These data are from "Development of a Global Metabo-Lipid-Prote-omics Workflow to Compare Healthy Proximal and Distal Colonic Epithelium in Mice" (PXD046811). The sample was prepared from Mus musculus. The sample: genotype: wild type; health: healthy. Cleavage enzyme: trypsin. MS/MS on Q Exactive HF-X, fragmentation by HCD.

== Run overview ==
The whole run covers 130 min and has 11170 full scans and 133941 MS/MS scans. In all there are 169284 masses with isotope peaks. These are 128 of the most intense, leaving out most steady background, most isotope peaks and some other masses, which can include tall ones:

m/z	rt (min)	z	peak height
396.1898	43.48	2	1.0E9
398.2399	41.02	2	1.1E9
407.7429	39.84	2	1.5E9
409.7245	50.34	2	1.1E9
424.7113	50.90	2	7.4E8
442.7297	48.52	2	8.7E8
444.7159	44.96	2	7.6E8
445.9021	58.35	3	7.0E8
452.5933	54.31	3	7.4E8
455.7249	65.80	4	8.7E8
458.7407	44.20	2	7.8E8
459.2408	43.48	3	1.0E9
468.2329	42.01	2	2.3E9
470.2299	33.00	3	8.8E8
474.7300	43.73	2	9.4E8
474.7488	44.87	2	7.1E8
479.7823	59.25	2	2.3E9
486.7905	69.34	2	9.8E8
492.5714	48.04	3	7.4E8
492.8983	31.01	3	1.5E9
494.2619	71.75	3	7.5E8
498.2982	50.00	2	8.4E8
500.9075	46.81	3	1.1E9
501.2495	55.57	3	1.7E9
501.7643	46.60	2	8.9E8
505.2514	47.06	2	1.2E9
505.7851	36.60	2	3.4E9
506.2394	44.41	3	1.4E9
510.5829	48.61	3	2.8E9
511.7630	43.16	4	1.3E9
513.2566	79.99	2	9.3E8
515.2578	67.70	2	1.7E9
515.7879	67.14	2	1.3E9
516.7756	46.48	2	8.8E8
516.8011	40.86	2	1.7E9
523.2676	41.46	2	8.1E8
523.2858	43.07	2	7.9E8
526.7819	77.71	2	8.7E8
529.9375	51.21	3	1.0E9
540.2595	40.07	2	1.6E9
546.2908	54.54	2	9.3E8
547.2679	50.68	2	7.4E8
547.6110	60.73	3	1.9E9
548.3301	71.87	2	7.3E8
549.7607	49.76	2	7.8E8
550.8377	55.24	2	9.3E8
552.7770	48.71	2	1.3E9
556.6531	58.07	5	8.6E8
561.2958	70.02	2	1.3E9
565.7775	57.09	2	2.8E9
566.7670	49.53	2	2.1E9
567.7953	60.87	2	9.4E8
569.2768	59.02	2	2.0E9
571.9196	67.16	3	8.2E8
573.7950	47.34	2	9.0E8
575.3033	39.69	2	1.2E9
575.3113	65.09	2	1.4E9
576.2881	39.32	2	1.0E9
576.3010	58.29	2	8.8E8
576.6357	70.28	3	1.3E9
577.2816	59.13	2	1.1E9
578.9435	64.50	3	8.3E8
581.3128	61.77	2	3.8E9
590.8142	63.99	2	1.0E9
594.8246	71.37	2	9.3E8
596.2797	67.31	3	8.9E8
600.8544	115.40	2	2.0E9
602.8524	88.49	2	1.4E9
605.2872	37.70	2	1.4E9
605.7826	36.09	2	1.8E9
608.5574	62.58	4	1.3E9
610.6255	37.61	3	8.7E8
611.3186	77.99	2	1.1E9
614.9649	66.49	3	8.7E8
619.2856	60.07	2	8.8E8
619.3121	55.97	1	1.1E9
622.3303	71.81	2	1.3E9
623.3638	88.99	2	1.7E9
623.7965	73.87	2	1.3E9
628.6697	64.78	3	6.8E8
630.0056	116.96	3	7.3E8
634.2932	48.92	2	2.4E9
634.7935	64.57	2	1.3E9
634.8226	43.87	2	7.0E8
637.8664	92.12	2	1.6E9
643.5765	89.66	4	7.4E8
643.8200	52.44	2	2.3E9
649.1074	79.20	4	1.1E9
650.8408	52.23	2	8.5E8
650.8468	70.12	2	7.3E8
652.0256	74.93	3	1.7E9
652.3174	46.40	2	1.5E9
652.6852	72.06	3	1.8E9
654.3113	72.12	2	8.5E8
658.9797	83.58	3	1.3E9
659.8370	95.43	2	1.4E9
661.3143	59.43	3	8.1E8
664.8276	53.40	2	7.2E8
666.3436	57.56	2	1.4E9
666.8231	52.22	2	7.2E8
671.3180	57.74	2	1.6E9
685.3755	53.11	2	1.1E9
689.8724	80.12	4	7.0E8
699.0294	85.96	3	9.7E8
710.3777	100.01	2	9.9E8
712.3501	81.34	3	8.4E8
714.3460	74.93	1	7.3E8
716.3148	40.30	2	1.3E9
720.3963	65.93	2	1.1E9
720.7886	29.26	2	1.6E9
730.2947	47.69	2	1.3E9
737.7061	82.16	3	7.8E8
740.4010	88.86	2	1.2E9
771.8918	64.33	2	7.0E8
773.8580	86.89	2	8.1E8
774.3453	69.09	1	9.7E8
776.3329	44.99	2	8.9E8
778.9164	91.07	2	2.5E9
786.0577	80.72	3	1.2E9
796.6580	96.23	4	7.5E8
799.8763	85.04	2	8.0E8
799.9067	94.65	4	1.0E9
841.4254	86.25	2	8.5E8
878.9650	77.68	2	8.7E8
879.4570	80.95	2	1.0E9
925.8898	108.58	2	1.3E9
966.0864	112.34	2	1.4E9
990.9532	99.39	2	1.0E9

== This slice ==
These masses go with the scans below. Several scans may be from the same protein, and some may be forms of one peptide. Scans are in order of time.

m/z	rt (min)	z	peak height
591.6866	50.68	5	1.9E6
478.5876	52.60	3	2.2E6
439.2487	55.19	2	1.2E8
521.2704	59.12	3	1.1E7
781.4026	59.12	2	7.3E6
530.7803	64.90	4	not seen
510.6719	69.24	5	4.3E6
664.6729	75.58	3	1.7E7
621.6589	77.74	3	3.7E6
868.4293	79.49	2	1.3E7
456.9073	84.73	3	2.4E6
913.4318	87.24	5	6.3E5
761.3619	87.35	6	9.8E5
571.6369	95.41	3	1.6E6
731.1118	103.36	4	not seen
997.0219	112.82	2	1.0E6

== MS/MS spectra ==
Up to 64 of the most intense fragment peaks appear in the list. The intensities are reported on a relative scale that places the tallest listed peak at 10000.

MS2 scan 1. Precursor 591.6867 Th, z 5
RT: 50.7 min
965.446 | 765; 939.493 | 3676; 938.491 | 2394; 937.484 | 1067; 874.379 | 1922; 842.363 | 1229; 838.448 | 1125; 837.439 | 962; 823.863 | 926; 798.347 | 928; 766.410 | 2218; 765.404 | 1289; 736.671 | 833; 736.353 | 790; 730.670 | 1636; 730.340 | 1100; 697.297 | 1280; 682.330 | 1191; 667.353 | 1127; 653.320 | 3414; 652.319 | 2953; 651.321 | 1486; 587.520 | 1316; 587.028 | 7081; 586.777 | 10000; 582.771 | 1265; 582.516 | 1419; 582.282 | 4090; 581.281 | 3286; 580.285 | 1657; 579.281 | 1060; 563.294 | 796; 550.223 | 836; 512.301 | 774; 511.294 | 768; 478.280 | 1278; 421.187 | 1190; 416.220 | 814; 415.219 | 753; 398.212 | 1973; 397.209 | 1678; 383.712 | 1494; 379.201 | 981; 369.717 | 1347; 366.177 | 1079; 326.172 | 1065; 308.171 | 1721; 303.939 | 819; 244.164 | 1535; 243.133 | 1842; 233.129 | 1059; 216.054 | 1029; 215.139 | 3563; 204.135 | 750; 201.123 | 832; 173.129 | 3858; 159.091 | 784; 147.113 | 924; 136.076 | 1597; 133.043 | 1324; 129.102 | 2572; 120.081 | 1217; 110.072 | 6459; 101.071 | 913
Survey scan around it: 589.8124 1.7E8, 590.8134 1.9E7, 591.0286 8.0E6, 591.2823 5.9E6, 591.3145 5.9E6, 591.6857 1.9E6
Matched peaks:
- immonium Q, 101.07
- immonium H, 110.07
- y1-H2O, 129.10
- immonium C(cam), 133.04
- immonium Y, 136.08
- y1, 147.11
- immonium W, 159.09
- a2, 173.13
- b2, 201.12
- y2, 244.16
- b7(2+), 383.71
- b10(3+), 397.21
- b6, 667.35
- y5, 682.33
- y17(3+), 730.34
- y17(3+) iso1, 730.67
- b7, 766.41
- y6, 842.36
Putative IDs:
#1 SISHNKVPYYINHQTQTTC[+57.0215]WDHPK [90%]
Source protein: Utrophin (Utrn, E9Q6R7)
Probable co-eluting peptide: HQLVHTGEKPFQC[+57.0215]TFEGC[+57.0215]GK (4+, m/z 590.78): y2 204.14, y4 421.19, b4 478.28, y6 697.30, y7 798.35

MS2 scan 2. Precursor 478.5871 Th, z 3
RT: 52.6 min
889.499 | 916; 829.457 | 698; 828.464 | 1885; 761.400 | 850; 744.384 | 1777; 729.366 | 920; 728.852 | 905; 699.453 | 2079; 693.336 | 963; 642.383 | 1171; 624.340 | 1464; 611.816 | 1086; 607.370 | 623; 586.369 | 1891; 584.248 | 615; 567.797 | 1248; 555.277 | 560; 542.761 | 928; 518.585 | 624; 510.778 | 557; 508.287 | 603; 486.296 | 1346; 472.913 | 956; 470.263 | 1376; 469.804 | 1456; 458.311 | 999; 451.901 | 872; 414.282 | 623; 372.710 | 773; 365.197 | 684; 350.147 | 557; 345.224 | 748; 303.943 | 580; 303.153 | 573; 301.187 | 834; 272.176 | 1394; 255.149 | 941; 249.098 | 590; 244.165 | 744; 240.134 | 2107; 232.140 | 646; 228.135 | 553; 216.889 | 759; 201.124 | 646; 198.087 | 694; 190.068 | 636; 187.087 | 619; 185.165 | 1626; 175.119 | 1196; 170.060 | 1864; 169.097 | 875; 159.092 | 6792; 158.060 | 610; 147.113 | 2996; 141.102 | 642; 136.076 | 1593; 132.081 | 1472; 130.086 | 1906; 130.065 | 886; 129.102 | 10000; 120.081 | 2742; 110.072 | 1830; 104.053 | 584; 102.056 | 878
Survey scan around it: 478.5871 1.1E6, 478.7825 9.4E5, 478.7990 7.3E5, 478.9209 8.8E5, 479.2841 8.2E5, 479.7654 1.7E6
Matched peaks:
- immonium E, 102.06
- immonium M, 104.05
- y1-H2O, 129.10
- y1-NH3, 130.09
- y1, 147.11
- immonium W, 159.09
- a2, 272.18
- precursor-NH3(3+), 472.91
- y8(2+), 510.78
- y9(2+), 567.80
- y10(2+), 624.34
- y6-NH3, 744.38
- y6, 761.40
- y7, 889.50
Putative IDs:
#1 WLNMKDEELKK [99%]
Source protein: Utrophin (Utrn, E9Q6R7)
Probable co-eluting peptide: EKIQLLGR (2+, m/z 478.80): y1 175.12, y2 232.14, y3 345.22, y4 458.31, y5 586.37, y6 699.45

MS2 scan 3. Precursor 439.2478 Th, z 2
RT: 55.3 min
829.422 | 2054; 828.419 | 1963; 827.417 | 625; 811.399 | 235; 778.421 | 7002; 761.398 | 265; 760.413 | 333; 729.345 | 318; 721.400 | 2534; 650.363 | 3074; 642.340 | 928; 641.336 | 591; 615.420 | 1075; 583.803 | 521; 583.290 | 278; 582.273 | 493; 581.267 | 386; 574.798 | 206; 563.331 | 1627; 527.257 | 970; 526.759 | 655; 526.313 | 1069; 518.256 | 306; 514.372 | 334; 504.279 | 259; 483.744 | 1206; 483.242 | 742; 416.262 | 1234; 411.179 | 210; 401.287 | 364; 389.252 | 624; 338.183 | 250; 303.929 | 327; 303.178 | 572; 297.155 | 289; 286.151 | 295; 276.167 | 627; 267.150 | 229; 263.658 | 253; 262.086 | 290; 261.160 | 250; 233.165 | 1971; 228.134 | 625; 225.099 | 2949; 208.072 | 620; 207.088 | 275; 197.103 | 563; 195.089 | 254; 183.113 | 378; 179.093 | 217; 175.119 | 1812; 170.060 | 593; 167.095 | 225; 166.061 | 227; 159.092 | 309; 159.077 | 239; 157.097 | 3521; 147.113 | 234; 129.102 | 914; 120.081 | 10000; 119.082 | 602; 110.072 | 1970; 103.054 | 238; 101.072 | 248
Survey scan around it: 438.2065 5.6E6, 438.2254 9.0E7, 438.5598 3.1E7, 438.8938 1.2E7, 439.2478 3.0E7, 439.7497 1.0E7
Matched peaks:
- immonium Q, 101.07
- immonium F, 120.08
- a2, 129.10
- b2, 157.10
- internal AS, 159.08
- y1, 175.12
- b3, 228.13
- y2-NH3, 286.15
- b4-H2O, 297.16
- y2, 303.18
- y3, 416.26
- y4, 563.33
- y5, 650.36
- y6, 721.40
- y7-H2O, 760.41
- y7-NH3, 761.40
- y7, 778.42
Putative IDs:
#1 VGASFLQR [99%]
Source protein: Aspartate aminotransferase, mitochondrial (Got2, P05202)
Probable co-eluting peptide: FLSHWDHITR (3+, m/z 437.89): b2 261.16, y2 276.17, y3 389.25, y4 526.31, y5 641.34, y6 827.42

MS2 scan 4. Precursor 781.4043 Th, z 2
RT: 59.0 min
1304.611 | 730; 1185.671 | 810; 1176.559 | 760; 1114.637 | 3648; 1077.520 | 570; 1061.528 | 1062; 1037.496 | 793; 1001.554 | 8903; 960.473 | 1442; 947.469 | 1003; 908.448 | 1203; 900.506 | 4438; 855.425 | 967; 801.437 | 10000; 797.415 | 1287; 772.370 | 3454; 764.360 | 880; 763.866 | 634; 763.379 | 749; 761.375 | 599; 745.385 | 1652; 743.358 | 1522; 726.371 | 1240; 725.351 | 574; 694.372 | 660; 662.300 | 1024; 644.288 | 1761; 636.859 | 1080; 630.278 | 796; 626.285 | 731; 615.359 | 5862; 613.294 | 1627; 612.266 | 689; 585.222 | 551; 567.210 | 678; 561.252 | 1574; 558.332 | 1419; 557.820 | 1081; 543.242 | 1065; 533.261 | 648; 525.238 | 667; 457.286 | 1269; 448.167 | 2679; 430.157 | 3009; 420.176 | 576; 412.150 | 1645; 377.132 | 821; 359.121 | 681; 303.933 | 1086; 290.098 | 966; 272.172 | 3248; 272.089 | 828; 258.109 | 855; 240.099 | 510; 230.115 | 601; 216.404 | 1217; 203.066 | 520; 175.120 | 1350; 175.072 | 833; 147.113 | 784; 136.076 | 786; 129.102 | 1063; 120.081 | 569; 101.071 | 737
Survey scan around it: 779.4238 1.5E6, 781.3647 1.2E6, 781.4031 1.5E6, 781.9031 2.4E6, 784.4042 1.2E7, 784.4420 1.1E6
Matched peaks:
- b2, 175.07
- y1, 175.12
- internal SD, 203.07
- b3-H2O, 272.09
- y2, 272.17
- b3, 290.10
- b4-H2O, 359.12
- b4, 377.13
- a5, 420.18
- b5-H2O, 430.16
- b5, 448.17
- y4, 457.29
- a6, 533.26
- b6-H2O, 543.24
- y10(2+), 557.82
- y5, 558.33
- b6, 561.25
- y6, 615.36
- y12(2+), 636.86
- b7-H2O, 644.29
- b7, 662.30
- y13(2+), 694.37
- b8-H2O, 743.36
- b8, 761.38
- y7, 801.44
- y8, 900.51
- y9, 1001.55
- y10, 1114.64
- y11, 1185.67
Putative IDs:
#1 SSDSALTVWGTGKPR [99%]
Source protein: GDP-L-fucose synthase (Gfus, P23591)
Probable co-eluting peptide: QEQDTYALSSYTR (2+, m/z 781.36): b2 258.11, y5 613.29, y7 797.42, y8 960.47, y9 1061.53, y10 1176.56, y11 1304.61

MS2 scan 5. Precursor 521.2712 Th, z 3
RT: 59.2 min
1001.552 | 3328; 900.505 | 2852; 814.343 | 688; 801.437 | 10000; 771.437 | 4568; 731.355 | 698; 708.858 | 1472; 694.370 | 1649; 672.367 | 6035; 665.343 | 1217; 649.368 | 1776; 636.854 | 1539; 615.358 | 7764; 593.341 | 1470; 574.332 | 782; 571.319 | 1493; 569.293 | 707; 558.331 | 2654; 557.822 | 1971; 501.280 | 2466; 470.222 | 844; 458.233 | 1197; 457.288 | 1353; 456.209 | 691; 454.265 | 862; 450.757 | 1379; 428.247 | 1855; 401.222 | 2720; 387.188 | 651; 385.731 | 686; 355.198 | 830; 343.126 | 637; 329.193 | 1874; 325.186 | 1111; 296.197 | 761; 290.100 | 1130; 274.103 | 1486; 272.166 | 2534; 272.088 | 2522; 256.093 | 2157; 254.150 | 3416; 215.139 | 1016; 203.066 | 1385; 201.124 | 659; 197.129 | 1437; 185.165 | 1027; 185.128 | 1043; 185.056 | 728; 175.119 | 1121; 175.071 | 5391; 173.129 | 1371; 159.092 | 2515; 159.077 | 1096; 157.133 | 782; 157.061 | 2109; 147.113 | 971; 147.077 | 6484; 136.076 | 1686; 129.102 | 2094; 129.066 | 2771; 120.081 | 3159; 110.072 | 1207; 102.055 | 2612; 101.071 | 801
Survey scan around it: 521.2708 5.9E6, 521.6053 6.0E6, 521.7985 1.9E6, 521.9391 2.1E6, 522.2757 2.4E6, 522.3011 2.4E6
Same neutral mass as scan 4, at another charge and at about the same time. Recurring here: that scan's y5, y6, y7, y8, y9, y10(2+), y12(2+) and y13(2+).
Matched peaks:
- a2, 147.08
- b2-H2O, 157.06
- internal AL-CO, 157.13
- immonium W, 159.09
- internal TV-CO, 173.13
- b2, 175.07
- y1, 175.12
- internal SD-H2O, 185.06
- internal AL, 185.13
- internal LT-H2O, 197.13
- internal TV, 201.12
- internal SD, 203.07
- internal LT, 215.14
- internal DSA-H2O, 256.09
- b3-H2O, 272.09
- internal DSA, 274.10
- b3, 290.10
- internal DSAL, 387.19
- y7(2+), 401.22
- y8(2+), 450.76
- y4, 457.29
- y9(2+), 501.28
- y10(2+), 557.82
- y5, 558.33
- y11(2+), 593.34
- y6, 615.36
- y12(2+), 636.85
- y13(2+), 694.37
- y7, 801.44
- y8, 900.51
- y9, 1001.55
Putative IDs:
#1 SSDSALTVWGTGKPR [99%]
Source protein: GDP-L-fucose synthase (Gfus, P23591)
Probable co-eluting peptide: GTIVTIEGPR (2+, m/z 521.80): b2 159.08, y3 329.19, y4 458.23, y5 571.32, y6 672.37, y7 771.44

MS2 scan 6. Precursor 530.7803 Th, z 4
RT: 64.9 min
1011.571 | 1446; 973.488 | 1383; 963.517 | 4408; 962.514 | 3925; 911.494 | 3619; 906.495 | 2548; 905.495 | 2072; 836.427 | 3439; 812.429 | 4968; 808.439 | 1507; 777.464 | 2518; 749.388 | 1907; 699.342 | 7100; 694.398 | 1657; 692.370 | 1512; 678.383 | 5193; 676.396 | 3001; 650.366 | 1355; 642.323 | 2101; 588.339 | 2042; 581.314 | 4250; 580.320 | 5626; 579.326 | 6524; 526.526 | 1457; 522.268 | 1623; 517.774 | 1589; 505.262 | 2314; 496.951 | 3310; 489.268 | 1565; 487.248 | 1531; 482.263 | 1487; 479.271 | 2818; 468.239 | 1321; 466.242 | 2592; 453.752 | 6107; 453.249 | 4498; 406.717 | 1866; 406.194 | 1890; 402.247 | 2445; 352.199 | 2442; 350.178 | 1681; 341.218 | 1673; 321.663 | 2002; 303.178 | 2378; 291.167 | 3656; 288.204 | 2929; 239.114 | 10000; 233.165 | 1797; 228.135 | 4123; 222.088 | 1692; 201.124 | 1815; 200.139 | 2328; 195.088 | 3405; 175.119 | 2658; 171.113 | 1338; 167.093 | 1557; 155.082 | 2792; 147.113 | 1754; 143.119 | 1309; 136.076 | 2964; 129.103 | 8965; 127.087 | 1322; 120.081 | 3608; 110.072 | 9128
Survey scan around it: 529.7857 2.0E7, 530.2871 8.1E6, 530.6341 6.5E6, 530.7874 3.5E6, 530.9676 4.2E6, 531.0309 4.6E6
Matched peaks:
- immonium H, 110.07
- immonium F, 120.08
- y1, 175.12
- internal VGA, 228.14
- y3, 303.18
- y4, 402.25
- b8(2+), 468.24
- b4, 479.27
- y9(2+), 487.25
- b9(2+), 517.77
- precursor-NH3(4+), 526.53
- y13-NH3(2+), 699.34
- y7, 749.39
- y8, 836.43
- y9, 973.49
Putative IDs:
#1 KNVHINDNVLHSAFEVGAR [99%]
Source protein: GDP-L-fucose synthase (Gfus, P23591)

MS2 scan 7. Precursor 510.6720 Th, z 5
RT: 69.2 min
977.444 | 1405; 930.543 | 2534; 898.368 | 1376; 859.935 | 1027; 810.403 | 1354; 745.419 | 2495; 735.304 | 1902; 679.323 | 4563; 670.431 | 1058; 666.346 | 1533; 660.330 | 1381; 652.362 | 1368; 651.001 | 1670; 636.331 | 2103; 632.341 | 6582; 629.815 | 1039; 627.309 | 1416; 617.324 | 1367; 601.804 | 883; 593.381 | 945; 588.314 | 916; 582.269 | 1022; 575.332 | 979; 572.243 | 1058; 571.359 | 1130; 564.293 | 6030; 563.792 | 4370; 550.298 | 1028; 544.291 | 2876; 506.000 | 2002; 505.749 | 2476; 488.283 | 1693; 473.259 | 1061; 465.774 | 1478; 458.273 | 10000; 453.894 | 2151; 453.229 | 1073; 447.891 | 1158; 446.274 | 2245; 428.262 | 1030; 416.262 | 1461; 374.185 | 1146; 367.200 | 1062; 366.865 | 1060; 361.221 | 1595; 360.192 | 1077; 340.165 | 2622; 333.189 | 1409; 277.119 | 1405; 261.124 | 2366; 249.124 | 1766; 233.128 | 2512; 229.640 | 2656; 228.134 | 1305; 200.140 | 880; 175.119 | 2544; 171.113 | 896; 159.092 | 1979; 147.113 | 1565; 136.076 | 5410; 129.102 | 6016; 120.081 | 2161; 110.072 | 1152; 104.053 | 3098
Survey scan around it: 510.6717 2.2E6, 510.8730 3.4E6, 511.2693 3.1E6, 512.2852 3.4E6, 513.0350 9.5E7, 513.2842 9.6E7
Matched peaks:
- immonium M, 104.05
- immonium Y, 136.08
- y1, 175.12
- internal VGA, 228.13
- y4(2+), 229.64
- internal PYV, 360.19
- y3, 361.22
- b3, 374.19
- y4, 458.27
- y8(2+), 465.77
- b5, 544.29
- y5, 571.36
- y16(3+), 617.32
- b17(3+), 627.31
- y17(3+), 636.33
- b18(3+), 660.33
- y6, 670.43
- b15(2+), 810.40
- y8, 930.54
Putative IDs:
#1 KMNLGVGAYRDDNGKPYVLPSVR [90%]
Source protein: Aspartate aminotransferase, mitochondrial (Got2, P05202)

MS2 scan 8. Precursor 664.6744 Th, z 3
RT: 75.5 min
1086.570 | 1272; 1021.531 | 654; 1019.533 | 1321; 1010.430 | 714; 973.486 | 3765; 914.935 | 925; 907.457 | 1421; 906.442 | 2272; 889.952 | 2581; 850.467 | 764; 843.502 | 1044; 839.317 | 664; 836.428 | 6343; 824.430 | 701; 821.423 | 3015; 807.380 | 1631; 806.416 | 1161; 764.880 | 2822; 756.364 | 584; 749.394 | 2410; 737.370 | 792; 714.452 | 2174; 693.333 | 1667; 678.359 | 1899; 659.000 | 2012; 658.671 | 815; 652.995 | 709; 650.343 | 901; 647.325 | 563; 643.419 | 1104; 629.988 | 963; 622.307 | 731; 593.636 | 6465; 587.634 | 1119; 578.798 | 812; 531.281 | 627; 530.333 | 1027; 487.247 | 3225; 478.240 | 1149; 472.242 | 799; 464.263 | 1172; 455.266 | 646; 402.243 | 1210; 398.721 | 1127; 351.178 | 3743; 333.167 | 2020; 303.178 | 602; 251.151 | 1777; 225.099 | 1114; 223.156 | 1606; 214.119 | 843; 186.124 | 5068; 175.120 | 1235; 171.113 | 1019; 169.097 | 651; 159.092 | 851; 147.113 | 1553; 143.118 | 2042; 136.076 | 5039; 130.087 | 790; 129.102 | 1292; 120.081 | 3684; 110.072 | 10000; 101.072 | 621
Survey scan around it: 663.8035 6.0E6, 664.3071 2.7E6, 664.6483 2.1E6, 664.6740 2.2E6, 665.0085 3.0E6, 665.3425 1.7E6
Against scan 6, the neutral mass is about 128.09 Da lighter. The peaks in common include that scan's y1, y3, y4, y7, y8, y9 and y9(2+). Moved by the same mass: scan 6's b4 to 351.18 (b3 here).
Matched peaks:
- immonium H, 110.07
- immonium F, 120.08
- y1, 175.12
- a2, 186.12
- b2, 214.12
- internal HI-CO, 223.16
- internal HS, 225.10
- internal HI, 251.15
- y3, 303.18
- b3-H2O, 333.17
- b3, 351.18
- y4, 402.24
- b4, 464.26
- y9-H2O(2+), 478.24
- y9(2+), 487.25
- b10(2+), 578.80
- y16(3+), 593.64
- b11(2+), 622.31
- y12(2+), 650.34
- precursor-H2O(3+), 658.67
- precursor-NH3(3+), 659.00
- y6, 678.36
- b6, 693.33
- y7, 749.39
- y14-NH3(2+), 756.36
- y14(2+), 764.88
- b7, 807.38
- y15(2+), 821.42
- y8, 836.43
- y16(2+), 889.95
- b8, 906.44
- y9, 973.49
- b9, 1019.53
- y10, 1086.57
Putative IDs:
#1 NVHINDNVLHSAFEVGAR [99%]
Source protein: GDP-L-fucose synthase (Gfus, P23591)

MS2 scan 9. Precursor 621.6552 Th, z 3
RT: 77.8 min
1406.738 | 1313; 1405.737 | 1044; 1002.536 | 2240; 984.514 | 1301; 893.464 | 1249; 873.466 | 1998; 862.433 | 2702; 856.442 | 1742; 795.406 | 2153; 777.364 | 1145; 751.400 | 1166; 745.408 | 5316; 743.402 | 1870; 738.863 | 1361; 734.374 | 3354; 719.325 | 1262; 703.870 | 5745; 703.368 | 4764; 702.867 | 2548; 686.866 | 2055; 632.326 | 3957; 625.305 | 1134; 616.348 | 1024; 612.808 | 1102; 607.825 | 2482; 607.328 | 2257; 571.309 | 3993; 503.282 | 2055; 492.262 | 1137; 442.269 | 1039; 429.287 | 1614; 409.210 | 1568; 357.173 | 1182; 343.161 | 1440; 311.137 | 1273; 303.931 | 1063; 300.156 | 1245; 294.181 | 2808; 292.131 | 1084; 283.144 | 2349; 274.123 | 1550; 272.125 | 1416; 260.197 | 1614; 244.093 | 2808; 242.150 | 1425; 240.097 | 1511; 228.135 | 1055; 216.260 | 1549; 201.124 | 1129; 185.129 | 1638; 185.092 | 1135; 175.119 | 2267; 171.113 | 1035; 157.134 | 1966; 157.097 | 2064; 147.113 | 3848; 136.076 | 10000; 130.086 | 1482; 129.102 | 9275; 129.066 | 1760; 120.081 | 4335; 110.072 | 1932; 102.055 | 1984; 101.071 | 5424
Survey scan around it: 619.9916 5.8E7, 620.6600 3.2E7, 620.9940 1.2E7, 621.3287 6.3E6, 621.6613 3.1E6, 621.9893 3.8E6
Matched peaks:
- immonium Q, 101.07
- immonium E, 102.06
- y1-H2O, 129.10
- y1-NH3, 130.09
- immonium Y, 136.08
- y1, 147.11
- y2, 260.20
- b4, 442.27
- y8-H2O(2+), 492.26
- y4, 503.28
- b5, 571.31
- y5, 632.33
- b6, 734.37
- y6, 745.41
- y7-NH3, 856.44
- b7, 862.43
- y7, 873.47
Putative IDs:
#1 KALEEYQQQLENELK [99%]
Source protein: Utrophin (Utrn, E9Q6R7)

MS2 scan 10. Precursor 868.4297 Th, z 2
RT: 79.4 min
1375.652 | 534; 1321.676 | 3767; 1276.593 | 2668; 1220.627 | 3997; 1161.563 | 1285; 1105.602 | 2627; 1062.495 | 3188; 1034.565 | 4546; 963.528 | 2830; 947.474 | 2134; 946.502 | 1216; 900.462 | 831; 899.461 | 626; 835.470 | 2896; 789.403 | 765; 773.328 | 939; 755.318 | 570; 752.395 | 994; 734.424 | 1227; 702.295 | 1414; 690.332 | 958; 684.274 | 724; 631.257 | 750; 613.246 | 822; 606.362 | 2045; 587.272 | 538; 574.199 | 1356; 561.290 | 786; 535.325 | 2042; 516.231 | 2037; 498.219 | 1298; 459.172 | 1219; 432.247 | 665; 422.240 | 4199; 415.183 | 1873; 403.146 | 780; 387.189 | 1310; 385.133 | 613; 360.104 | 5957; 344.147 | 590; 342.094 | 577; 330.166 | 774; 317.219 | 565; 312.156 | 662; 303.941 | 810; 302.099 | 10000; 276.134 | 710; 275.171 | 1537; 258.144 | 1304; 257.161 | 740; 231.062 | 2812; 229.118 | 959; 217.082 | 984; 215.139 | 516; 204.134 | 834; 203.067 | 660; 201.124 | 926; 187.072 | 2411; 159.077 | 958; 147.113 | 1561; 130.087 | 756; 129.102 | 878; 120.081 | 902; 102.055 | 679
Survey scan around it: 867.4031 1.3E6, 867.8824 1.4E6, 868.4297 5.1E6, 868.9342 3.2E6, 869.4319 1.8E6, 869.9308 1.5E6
Matched peaks:
- immonium F, 120.08
- y1-H2O, 129.10
- y1-NH3, 130.09
- y1, 147.11
- a2, 159.08
- b2, 187.07
- internal DL-CO, 201.12
- internal LT, 215.14
- internal TD, 217.08
- internal DL, 229.12
- y2-H2O, 257.16
- y2-NH3, 258.14
- y2, 275.17
- internal FQ, 276.13
- b3, 302.10
- internal DLT-H2O, 312.16
- internal DLT, 330.17
- a4, 387.19
- b4, 415.18
- y3, 422.24
- b5-H2O, 498.22
- b5, 516.23
- y4, 535.33
- y5, 606.36
- b6-H2O, 613.25
- b6, 631.26
- b7, 702.30
- y6, 734.42
- b8-H2O, 755.32
- b8, 773.33
- y7, 835.47
- y8-NH3, 946.50
- y8, 963.53
- y9, 1034.57
- y10, 1105.60
- y11, 1220.63
- y12, 1321.68
Putative IDs:
#1 DADLTDAAQTQALFQK [99%]
Source protein: GDP-L-fucose synthase (Gfus, P23591)

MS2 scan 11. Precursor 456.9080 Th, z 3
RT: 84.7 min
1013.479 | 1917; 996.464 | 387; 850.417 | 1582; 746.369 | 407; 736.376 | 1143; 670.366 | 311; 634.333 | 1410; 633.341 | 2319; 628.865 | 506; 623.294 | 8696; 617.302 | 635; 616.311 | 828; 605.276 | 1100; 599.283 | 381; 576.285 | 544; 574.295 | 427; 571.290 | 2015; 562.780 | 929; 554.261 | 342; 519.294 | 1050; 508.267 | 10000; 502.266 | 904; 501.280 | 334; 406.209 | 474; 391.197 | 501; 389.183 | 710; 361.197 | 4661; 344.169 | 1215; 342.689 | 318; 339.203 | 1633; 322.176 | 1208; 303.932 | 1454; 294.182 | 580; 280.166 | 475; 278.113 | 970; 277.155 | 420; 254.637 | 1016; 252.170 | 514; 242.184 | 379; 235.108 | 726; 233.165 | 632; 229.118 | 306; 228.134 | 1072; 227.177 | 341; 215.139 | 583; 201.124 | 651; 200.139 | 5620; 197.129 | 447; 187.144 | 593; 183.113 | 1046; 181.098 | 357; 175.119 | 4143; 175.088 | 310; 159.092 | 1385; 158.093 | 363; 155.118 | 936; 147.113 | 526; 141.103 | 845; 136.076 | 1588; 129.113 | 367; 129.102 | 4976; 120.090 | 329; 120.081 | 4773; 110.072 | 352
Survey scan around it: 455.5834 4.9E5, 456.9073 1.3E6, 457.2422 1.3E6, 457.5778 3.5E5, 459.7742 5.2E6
Matched peaks:
- immonium F, 120.08
- immonium R, 129.11
- immonium Y, 136.08
- y1-NH3, 158.09
- immonium W, 159.09
- y1, 175.12
- a2, 200.14
- internal LD-CO, 201.12
- b2, 228.13
- internal LD, 229.12
- internal IK, 242.18
- y3(2+), 254.64
- internal YN, 278.11
- b3-NH3, 339.20
- y2-NH3, 344.17
- y2, 361.20
- internal YNL, 391.20
- internal KYN, 406.21
- b4-H2O, 501.28
- b4-NH3, 502.27
- y3, 508.27
- b4, 519.29
- y8-NH3(2+), 562.78
- y8(2+), 571.29
- y4-H2O, 605.28
- b5-NH3, 616.31
- y4, 623.29
- b5, 633.34
- y5, 736.38
- y6, 850.42
- y7-NH3, 996.46
- y7, 1013.48
Putative IDs:
#1 NIKYNLDFWR [99%]
Source protein: GDP-L-fucose synthase (Gfus, P23591)

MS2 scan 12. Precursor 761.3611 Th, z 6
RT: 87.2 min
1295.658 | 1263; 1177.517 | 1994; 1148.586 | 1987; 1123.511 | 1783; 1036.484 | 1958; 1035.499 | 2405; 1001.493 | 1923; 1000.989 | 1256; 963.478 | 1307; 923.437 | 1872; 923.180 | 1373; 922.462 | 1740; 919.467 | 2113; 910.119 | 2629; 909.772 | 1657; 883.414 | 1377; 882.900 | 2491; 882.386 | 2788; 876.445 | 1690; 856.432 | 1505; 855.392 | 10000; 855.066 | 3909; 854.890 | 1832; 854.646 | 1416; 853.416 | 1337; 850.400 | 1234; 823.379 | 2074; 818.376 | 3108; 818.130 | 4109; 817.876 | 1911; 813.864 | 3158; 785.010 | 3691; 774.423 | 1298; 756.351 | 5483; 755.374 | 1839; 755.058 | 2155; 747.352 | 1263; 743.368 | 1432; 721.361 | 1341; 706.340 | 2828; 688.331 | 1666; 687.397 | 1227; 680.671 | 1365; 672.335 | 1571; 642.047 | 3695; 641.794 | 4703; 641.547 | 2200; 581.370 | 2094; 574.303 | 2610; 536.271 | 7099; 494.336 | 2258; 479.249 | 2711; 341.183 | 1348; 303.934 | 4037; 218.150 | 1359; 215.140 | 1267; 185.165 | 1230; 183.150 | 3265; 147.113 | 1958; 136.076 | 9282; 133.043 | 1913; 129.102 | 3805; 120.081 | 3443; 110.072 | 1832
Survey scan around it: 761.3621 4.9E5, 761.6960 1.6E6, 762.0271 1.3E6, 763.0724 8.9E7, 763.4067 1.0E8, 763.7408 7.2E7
Matched peaks:
- immonium H, 110.07
- immonium F, 120.08
- y1-H2O, 129.10
- immonium C(cam), 133.04
- immonium Y, 136.08
- y1, 147.11
- y2, 218.15
- internal PDK, 341.18
- b5, 574.30
- b6, 687.40
- y6, 688.33
- internal PDKTTY, 706.34
- y14-H2O(2+), 747.35
- y14(2+), 756.35
- b7, 774.42
- y21(3+), 785.01
- y15(2+), 813.86
- y7-NH3, 818.38
- y23(3+), 855.07
- y16(2+), 882.39
- b16(2+), 919.47
- b17(2+), 1000.99
- b17(2+) iso1, 1001.49
- b9, 1035.50
- y9, 1036.48
- y10, 1123.51
- b10, 1148.59
- b11, 1295.66
Putative IDs:
#1 KVVSC[+57.0215]LSTC[+57.0215]IFPDKTTYPIDETMIHN[+0.9840]GPPHSSNFGYSYAK [85%]
Source protein: GDP-L-fucose synthase (Gfus, P23591)

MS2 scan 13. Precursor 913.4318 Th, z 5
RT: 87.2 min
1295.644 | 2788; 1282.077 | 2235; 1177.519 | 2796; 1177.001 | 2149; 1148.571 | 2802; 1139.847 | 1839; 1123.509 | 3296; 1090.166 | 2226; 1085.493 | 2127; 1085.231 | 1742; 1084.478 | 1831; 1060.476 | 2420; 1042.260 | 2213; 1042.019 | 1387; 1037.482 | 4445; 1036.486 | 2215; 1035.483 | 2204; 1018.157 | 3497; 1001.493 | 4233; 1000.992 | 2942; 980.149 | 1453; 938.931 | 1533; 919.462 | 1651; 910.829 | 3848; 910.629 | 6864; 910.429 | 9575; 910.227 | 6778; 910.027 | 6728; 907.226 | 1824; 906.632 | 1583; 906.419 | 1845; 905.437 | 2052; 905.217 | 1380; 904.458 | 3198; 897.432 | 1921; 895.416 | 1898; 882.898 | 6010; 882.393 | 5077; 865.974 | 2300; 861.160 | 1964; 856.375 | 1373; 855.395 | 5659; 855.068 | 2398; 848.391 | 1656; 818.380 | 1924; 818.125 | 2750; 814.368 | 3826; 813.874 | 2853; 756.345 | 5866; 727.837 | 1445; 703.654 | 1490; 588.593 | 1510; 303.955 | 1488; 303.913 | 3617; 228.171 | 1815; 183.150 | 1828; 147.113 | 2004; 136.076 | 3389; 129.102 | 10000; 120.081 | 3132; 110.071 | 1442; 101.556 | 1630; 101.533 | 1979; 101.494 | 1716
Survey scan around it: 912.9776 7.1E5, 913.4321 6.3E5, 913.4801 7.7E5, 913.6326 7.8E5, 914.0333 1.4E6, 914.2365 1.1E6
The same neutral mass as scan 12, at another charge and at about the same time. The peaks in common include scan 12's b17(2+), y1, y9, y10, y14(2+), y15(2+), y16(2+) and y23(3+).
Matched peaks:
- immonium H, 110.07
- immonium F, 120.08
- y1-H2O, 129.10
- immonium Y, 136.08
- y1, 147.11
- b2, 228.17
- y16(3+), 588.59
- y19(3+), 703.65
- y13(2+), 727.84
- y14(2+), 756.35
- y15(2+), 813.87
- y7-NH3, 818.38
- y23(3+), 855.07
- y23(3+) iso1, 855.40
- y16(2+), 882.39
- y16(2+) iso1, 882.90
- precursor-NH3(5+), 910.03
- precursor-NH3(5+) iso1, 910.23
- precursor-NH3(5+) iso2, 910.43
- precursor-NH3(5+) iso3, 910.63
- b16(2+), 919.46
- y17(2+), 938.93
- b17(2+), 1000.99
- b17(2+) iso1, 1001.49
- b26(3+), 1018.16
- b9, 1035.48
- y9, 1036.49
- y29(3+), 1090.17
- y10, 1123.51
- b10, 1148.57
- y21(2+), 1177.00
- y23(2+), 1282.08
- b11, 1295.64
Putative IDs:
#1 KVVSC[+57.0215]LSTC[+57.0215]IFPDKTTYPIDETMIHN[+0.9840]GPPHSSNFGYSYAK [90%]
Source protein: GDP-L-fucose synthase (Gfus, P23591)

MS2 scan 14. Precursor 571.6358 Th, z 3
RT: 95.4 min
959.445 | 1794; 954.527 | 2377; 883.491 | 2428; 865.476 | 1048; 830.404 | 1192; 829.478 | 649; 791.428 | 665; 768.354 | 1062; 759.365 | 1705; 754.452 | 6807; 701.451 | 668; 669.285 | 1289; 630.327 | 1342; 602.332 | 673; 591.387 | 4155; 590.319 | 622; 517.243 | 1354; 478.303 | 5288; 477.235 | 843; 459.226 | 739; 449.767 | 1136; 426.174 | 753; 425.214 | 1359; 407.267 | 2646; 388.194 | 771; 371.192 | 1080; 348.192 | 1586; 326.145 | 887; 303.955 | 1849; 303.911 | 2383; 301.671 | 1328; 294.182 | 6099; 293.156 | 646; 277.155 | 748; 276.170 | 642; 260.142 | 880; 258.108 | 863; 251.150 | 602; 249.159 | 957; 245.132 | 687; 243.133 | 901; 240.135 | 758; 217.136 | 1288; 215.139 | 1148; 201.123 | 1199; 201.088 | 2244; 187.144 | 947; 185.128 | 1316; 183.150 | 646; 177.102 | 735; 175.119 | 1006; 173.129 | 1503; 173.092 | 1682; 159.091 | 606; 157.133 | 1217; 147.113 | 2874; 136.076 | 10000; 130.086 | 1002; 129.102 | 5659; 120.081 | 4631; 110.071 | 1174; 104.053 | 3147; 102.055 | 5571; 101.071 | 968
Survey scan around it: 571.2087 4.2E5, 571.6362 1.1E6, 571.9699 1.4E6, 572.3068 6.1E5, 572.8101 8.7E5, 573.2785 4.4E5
Matched peaks:
- immonium Q, 101.07
- immonium E, 102.06
- immonium M, 104.05
- immonium F, 120.08
- y1-H2O, 129.10
- y1-NH3, 130.09
- immonium Y, 136.08
- y1, 147.11
- internal LA-CO, 157.13
- internal EA-CO, 173.09
- internal LA, 185.13
- internal EA, 201.09
- internal EL-CO, 215.14
- internal EL, 243.13
- internal QE, 258.11
- b2, 260.14
- y2-H2O, 276.17
- y2-NH3, 277.16
- y2, 294.18
- internal YLA, 348.19
- internal QEL, 371.19
- b3, 388.19
- y3, 407.27
- internal AEYL, 477.24
- y4, 478.30
- b4, 517.24
- y10-NH3(2+), 590.32
- y5, 591.39
- a5, 602.33
- b5, 630.33
- y6, 754.45
- b6, 759.37
- y13(2+), 791.43
- b7, 830.40
- y7-H2O, 865.48
- y7, 883.49
- y8, 954.53
- b8, 959.45
Putative IDs:
#1 MKQELEAEYLAIFK [99%]
Source protein: Sorting nexin-6 (Snx6, Q6P8X1) (or a close relative)

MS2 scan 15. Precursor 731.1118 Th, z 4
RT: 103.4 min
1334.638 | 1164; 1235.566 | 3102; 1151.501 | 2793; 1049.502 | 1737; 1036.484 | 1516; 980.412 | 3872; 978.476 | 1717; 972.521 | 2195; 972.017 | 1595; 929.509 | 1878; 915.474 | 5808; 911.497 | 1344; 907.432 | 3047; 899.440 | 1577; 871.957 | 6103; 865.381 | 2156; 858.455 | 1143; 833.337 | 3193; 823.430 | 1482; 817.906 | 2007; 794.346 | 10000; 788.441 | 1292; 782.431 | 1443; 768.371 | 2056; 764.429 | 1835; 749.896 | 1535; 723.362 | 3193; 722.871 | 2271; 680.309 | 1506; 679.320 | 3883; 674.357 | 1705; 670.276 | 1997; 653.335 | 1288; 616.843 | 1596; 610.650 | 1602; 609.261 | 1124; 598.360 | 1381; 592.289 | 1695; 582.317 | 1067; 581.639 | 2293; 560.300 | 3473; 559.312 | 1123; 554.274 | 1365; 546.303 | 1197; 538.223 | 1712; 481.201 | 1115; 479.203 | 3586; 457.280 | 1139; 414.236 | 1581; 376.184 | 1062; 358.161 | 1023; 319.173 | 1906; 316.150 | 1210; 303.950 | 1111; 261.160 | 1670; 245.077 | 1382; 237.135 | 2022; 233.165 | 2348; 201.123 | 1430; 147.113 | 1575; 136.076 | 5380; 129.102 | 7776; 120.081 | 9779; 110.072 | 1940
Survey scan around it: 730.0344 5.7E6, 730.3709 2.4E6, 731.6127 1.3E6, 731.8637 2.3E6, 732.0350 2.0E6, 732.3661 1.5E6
Matched peaks: no ion series assigned
Putative IDs: unknown

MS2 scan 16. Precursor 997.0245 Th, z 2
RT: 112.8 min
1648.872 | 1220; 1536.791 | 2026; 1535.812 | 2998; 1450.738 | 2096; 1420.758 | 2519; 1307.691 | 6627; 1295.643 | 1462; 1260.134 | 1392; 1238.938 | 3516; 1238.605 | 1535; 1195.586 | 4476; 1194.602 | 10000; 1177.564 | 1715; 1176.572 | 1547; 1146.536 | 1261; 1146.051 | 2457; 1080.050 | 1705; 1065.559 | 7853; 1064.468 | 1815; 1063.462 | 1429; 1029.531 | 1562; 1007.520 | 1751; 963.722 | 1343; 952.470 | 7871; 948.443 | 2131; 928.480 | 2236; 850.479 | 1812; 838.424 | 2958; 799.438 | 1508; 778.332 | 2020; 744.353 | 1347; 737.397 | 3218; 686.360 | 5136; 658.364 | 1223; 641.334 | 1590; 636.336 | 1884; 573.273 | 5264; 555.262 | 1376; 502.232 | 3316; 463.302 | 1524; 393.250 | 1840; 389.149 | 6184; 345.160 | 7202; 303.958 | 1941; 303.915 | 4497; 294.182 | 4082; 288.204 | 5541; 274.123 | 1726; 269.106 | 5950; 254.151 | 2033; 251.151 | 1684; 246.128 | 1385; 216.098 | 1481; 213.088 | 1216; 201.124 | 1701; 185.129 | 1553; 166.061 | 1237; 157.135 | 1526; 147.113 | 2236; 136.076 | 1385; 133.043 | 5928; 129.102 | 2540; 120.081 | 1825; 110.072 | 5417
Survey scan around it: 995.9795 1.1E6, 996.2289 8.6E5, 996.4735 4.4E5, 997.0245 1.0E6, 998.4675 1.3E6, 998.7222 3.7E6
Matched peaks:
- immonium F, 120.08
- y1-H2O, 129.10
- immonium C(cam), 133.04
- y1, 147.11
- a2, 157.14
- b2, 185.13
- internal NT, 216.10
- internal LC[+57.0215]-CO, 246.13
- internal LC[+57.0215], 274.12
- y2, 294.18
- b3, 345.16
- internal C[+57.0215]LD, 389.15
- y3, 393.25
- internal LC[+57.0215]LD, 502.23
- b5-H2O, 555.26
- b5, 573.27
- y5, 636.34
- a6, 658.36
- b6, 686.36
- b7, 799.44
- y7, 838.42
- b8, 928.48
- y8, 952.47
- y9, 1065.56
- y10-NH3, 1177.56
- y10, 1194.60
- y11, 1307.69
- y12, 1420.76
- y13, 1535.81
- y14, 1648.87
Putative IDs:
#1 ALC[+57.0215]LDLLELNTTNEVFK [99%]
Source protein: Utrophin (Utrn, E9Q6R7)

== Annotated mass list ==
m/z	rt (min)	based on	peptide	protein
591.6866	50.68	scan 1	SISHNKVPYYINHQTQTTC[+57.0215]WDHPK	Utrn
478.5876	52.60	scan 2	WLNMKDEELKK	Utrn
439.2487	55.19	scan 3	VGASFLQR	Got2
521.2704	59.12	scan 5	SSDSALTVWGTGKPR	Gfus
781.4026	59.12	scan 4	SSDSALTVWGTGKPR	Gfus
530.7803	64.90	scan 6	KNVHINDNVLHSAFEVGAR	Gfus
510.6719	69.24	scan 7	KMNLGVGAYRDDNGKPYVLPSVR	Got2
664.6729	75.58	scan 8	NVHINDNVLHSAFEVGAR	Gfus
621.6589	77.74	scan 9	KALEEYQQQLENELK	Utrn
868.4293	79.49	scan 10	DADLTDAAQTQALFQK	Gfus
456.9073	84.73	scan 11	NIKYNLDFWR	Gfus
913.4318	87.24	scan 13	KVVSC[+57.0215]LSTC[+57.0215]IFPDKTTYPIDETMIHN[+0.9840]GPPHSSNFGYSYAK	Gfus
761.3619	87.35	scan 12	KVVSC[+57.0215]LSTC[+57.0215]IFPDKTTYPIDETMIHN[+0.9840]GPPHSSNFGYSYAK	Gfus
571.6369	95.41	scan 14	MKQELEAEYLAIFK	Snx6 (or a close relative)
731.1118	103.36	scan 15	no label	-
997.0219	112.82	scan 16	ALC[+57.0215]LDLLELNTTNEVFK	Utrn

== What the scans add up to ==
- Scans 1, 2, 9 and 16: 4 peptides of Utrophin (Utrn, E9Q6R7). These scans cover residues 891-905, 2572-2582, 2819-2842 and 2873-2889 of its 3430 residues.
- Scans 3 and 7: 2 peptides of Aspartate aminotransferase, mitochondrial (Got2, P05202). These scans cover residues 59-81 and 140-147 of its 430 residues.
- Scans 4, 5, 6, 8, 10, 11, 12 and 13: 6 peptides of GDP-L-fucose synthase (Gfus, P23591). These scans cover residues 45-60, 79-147 and 200-214 of its 321 residues.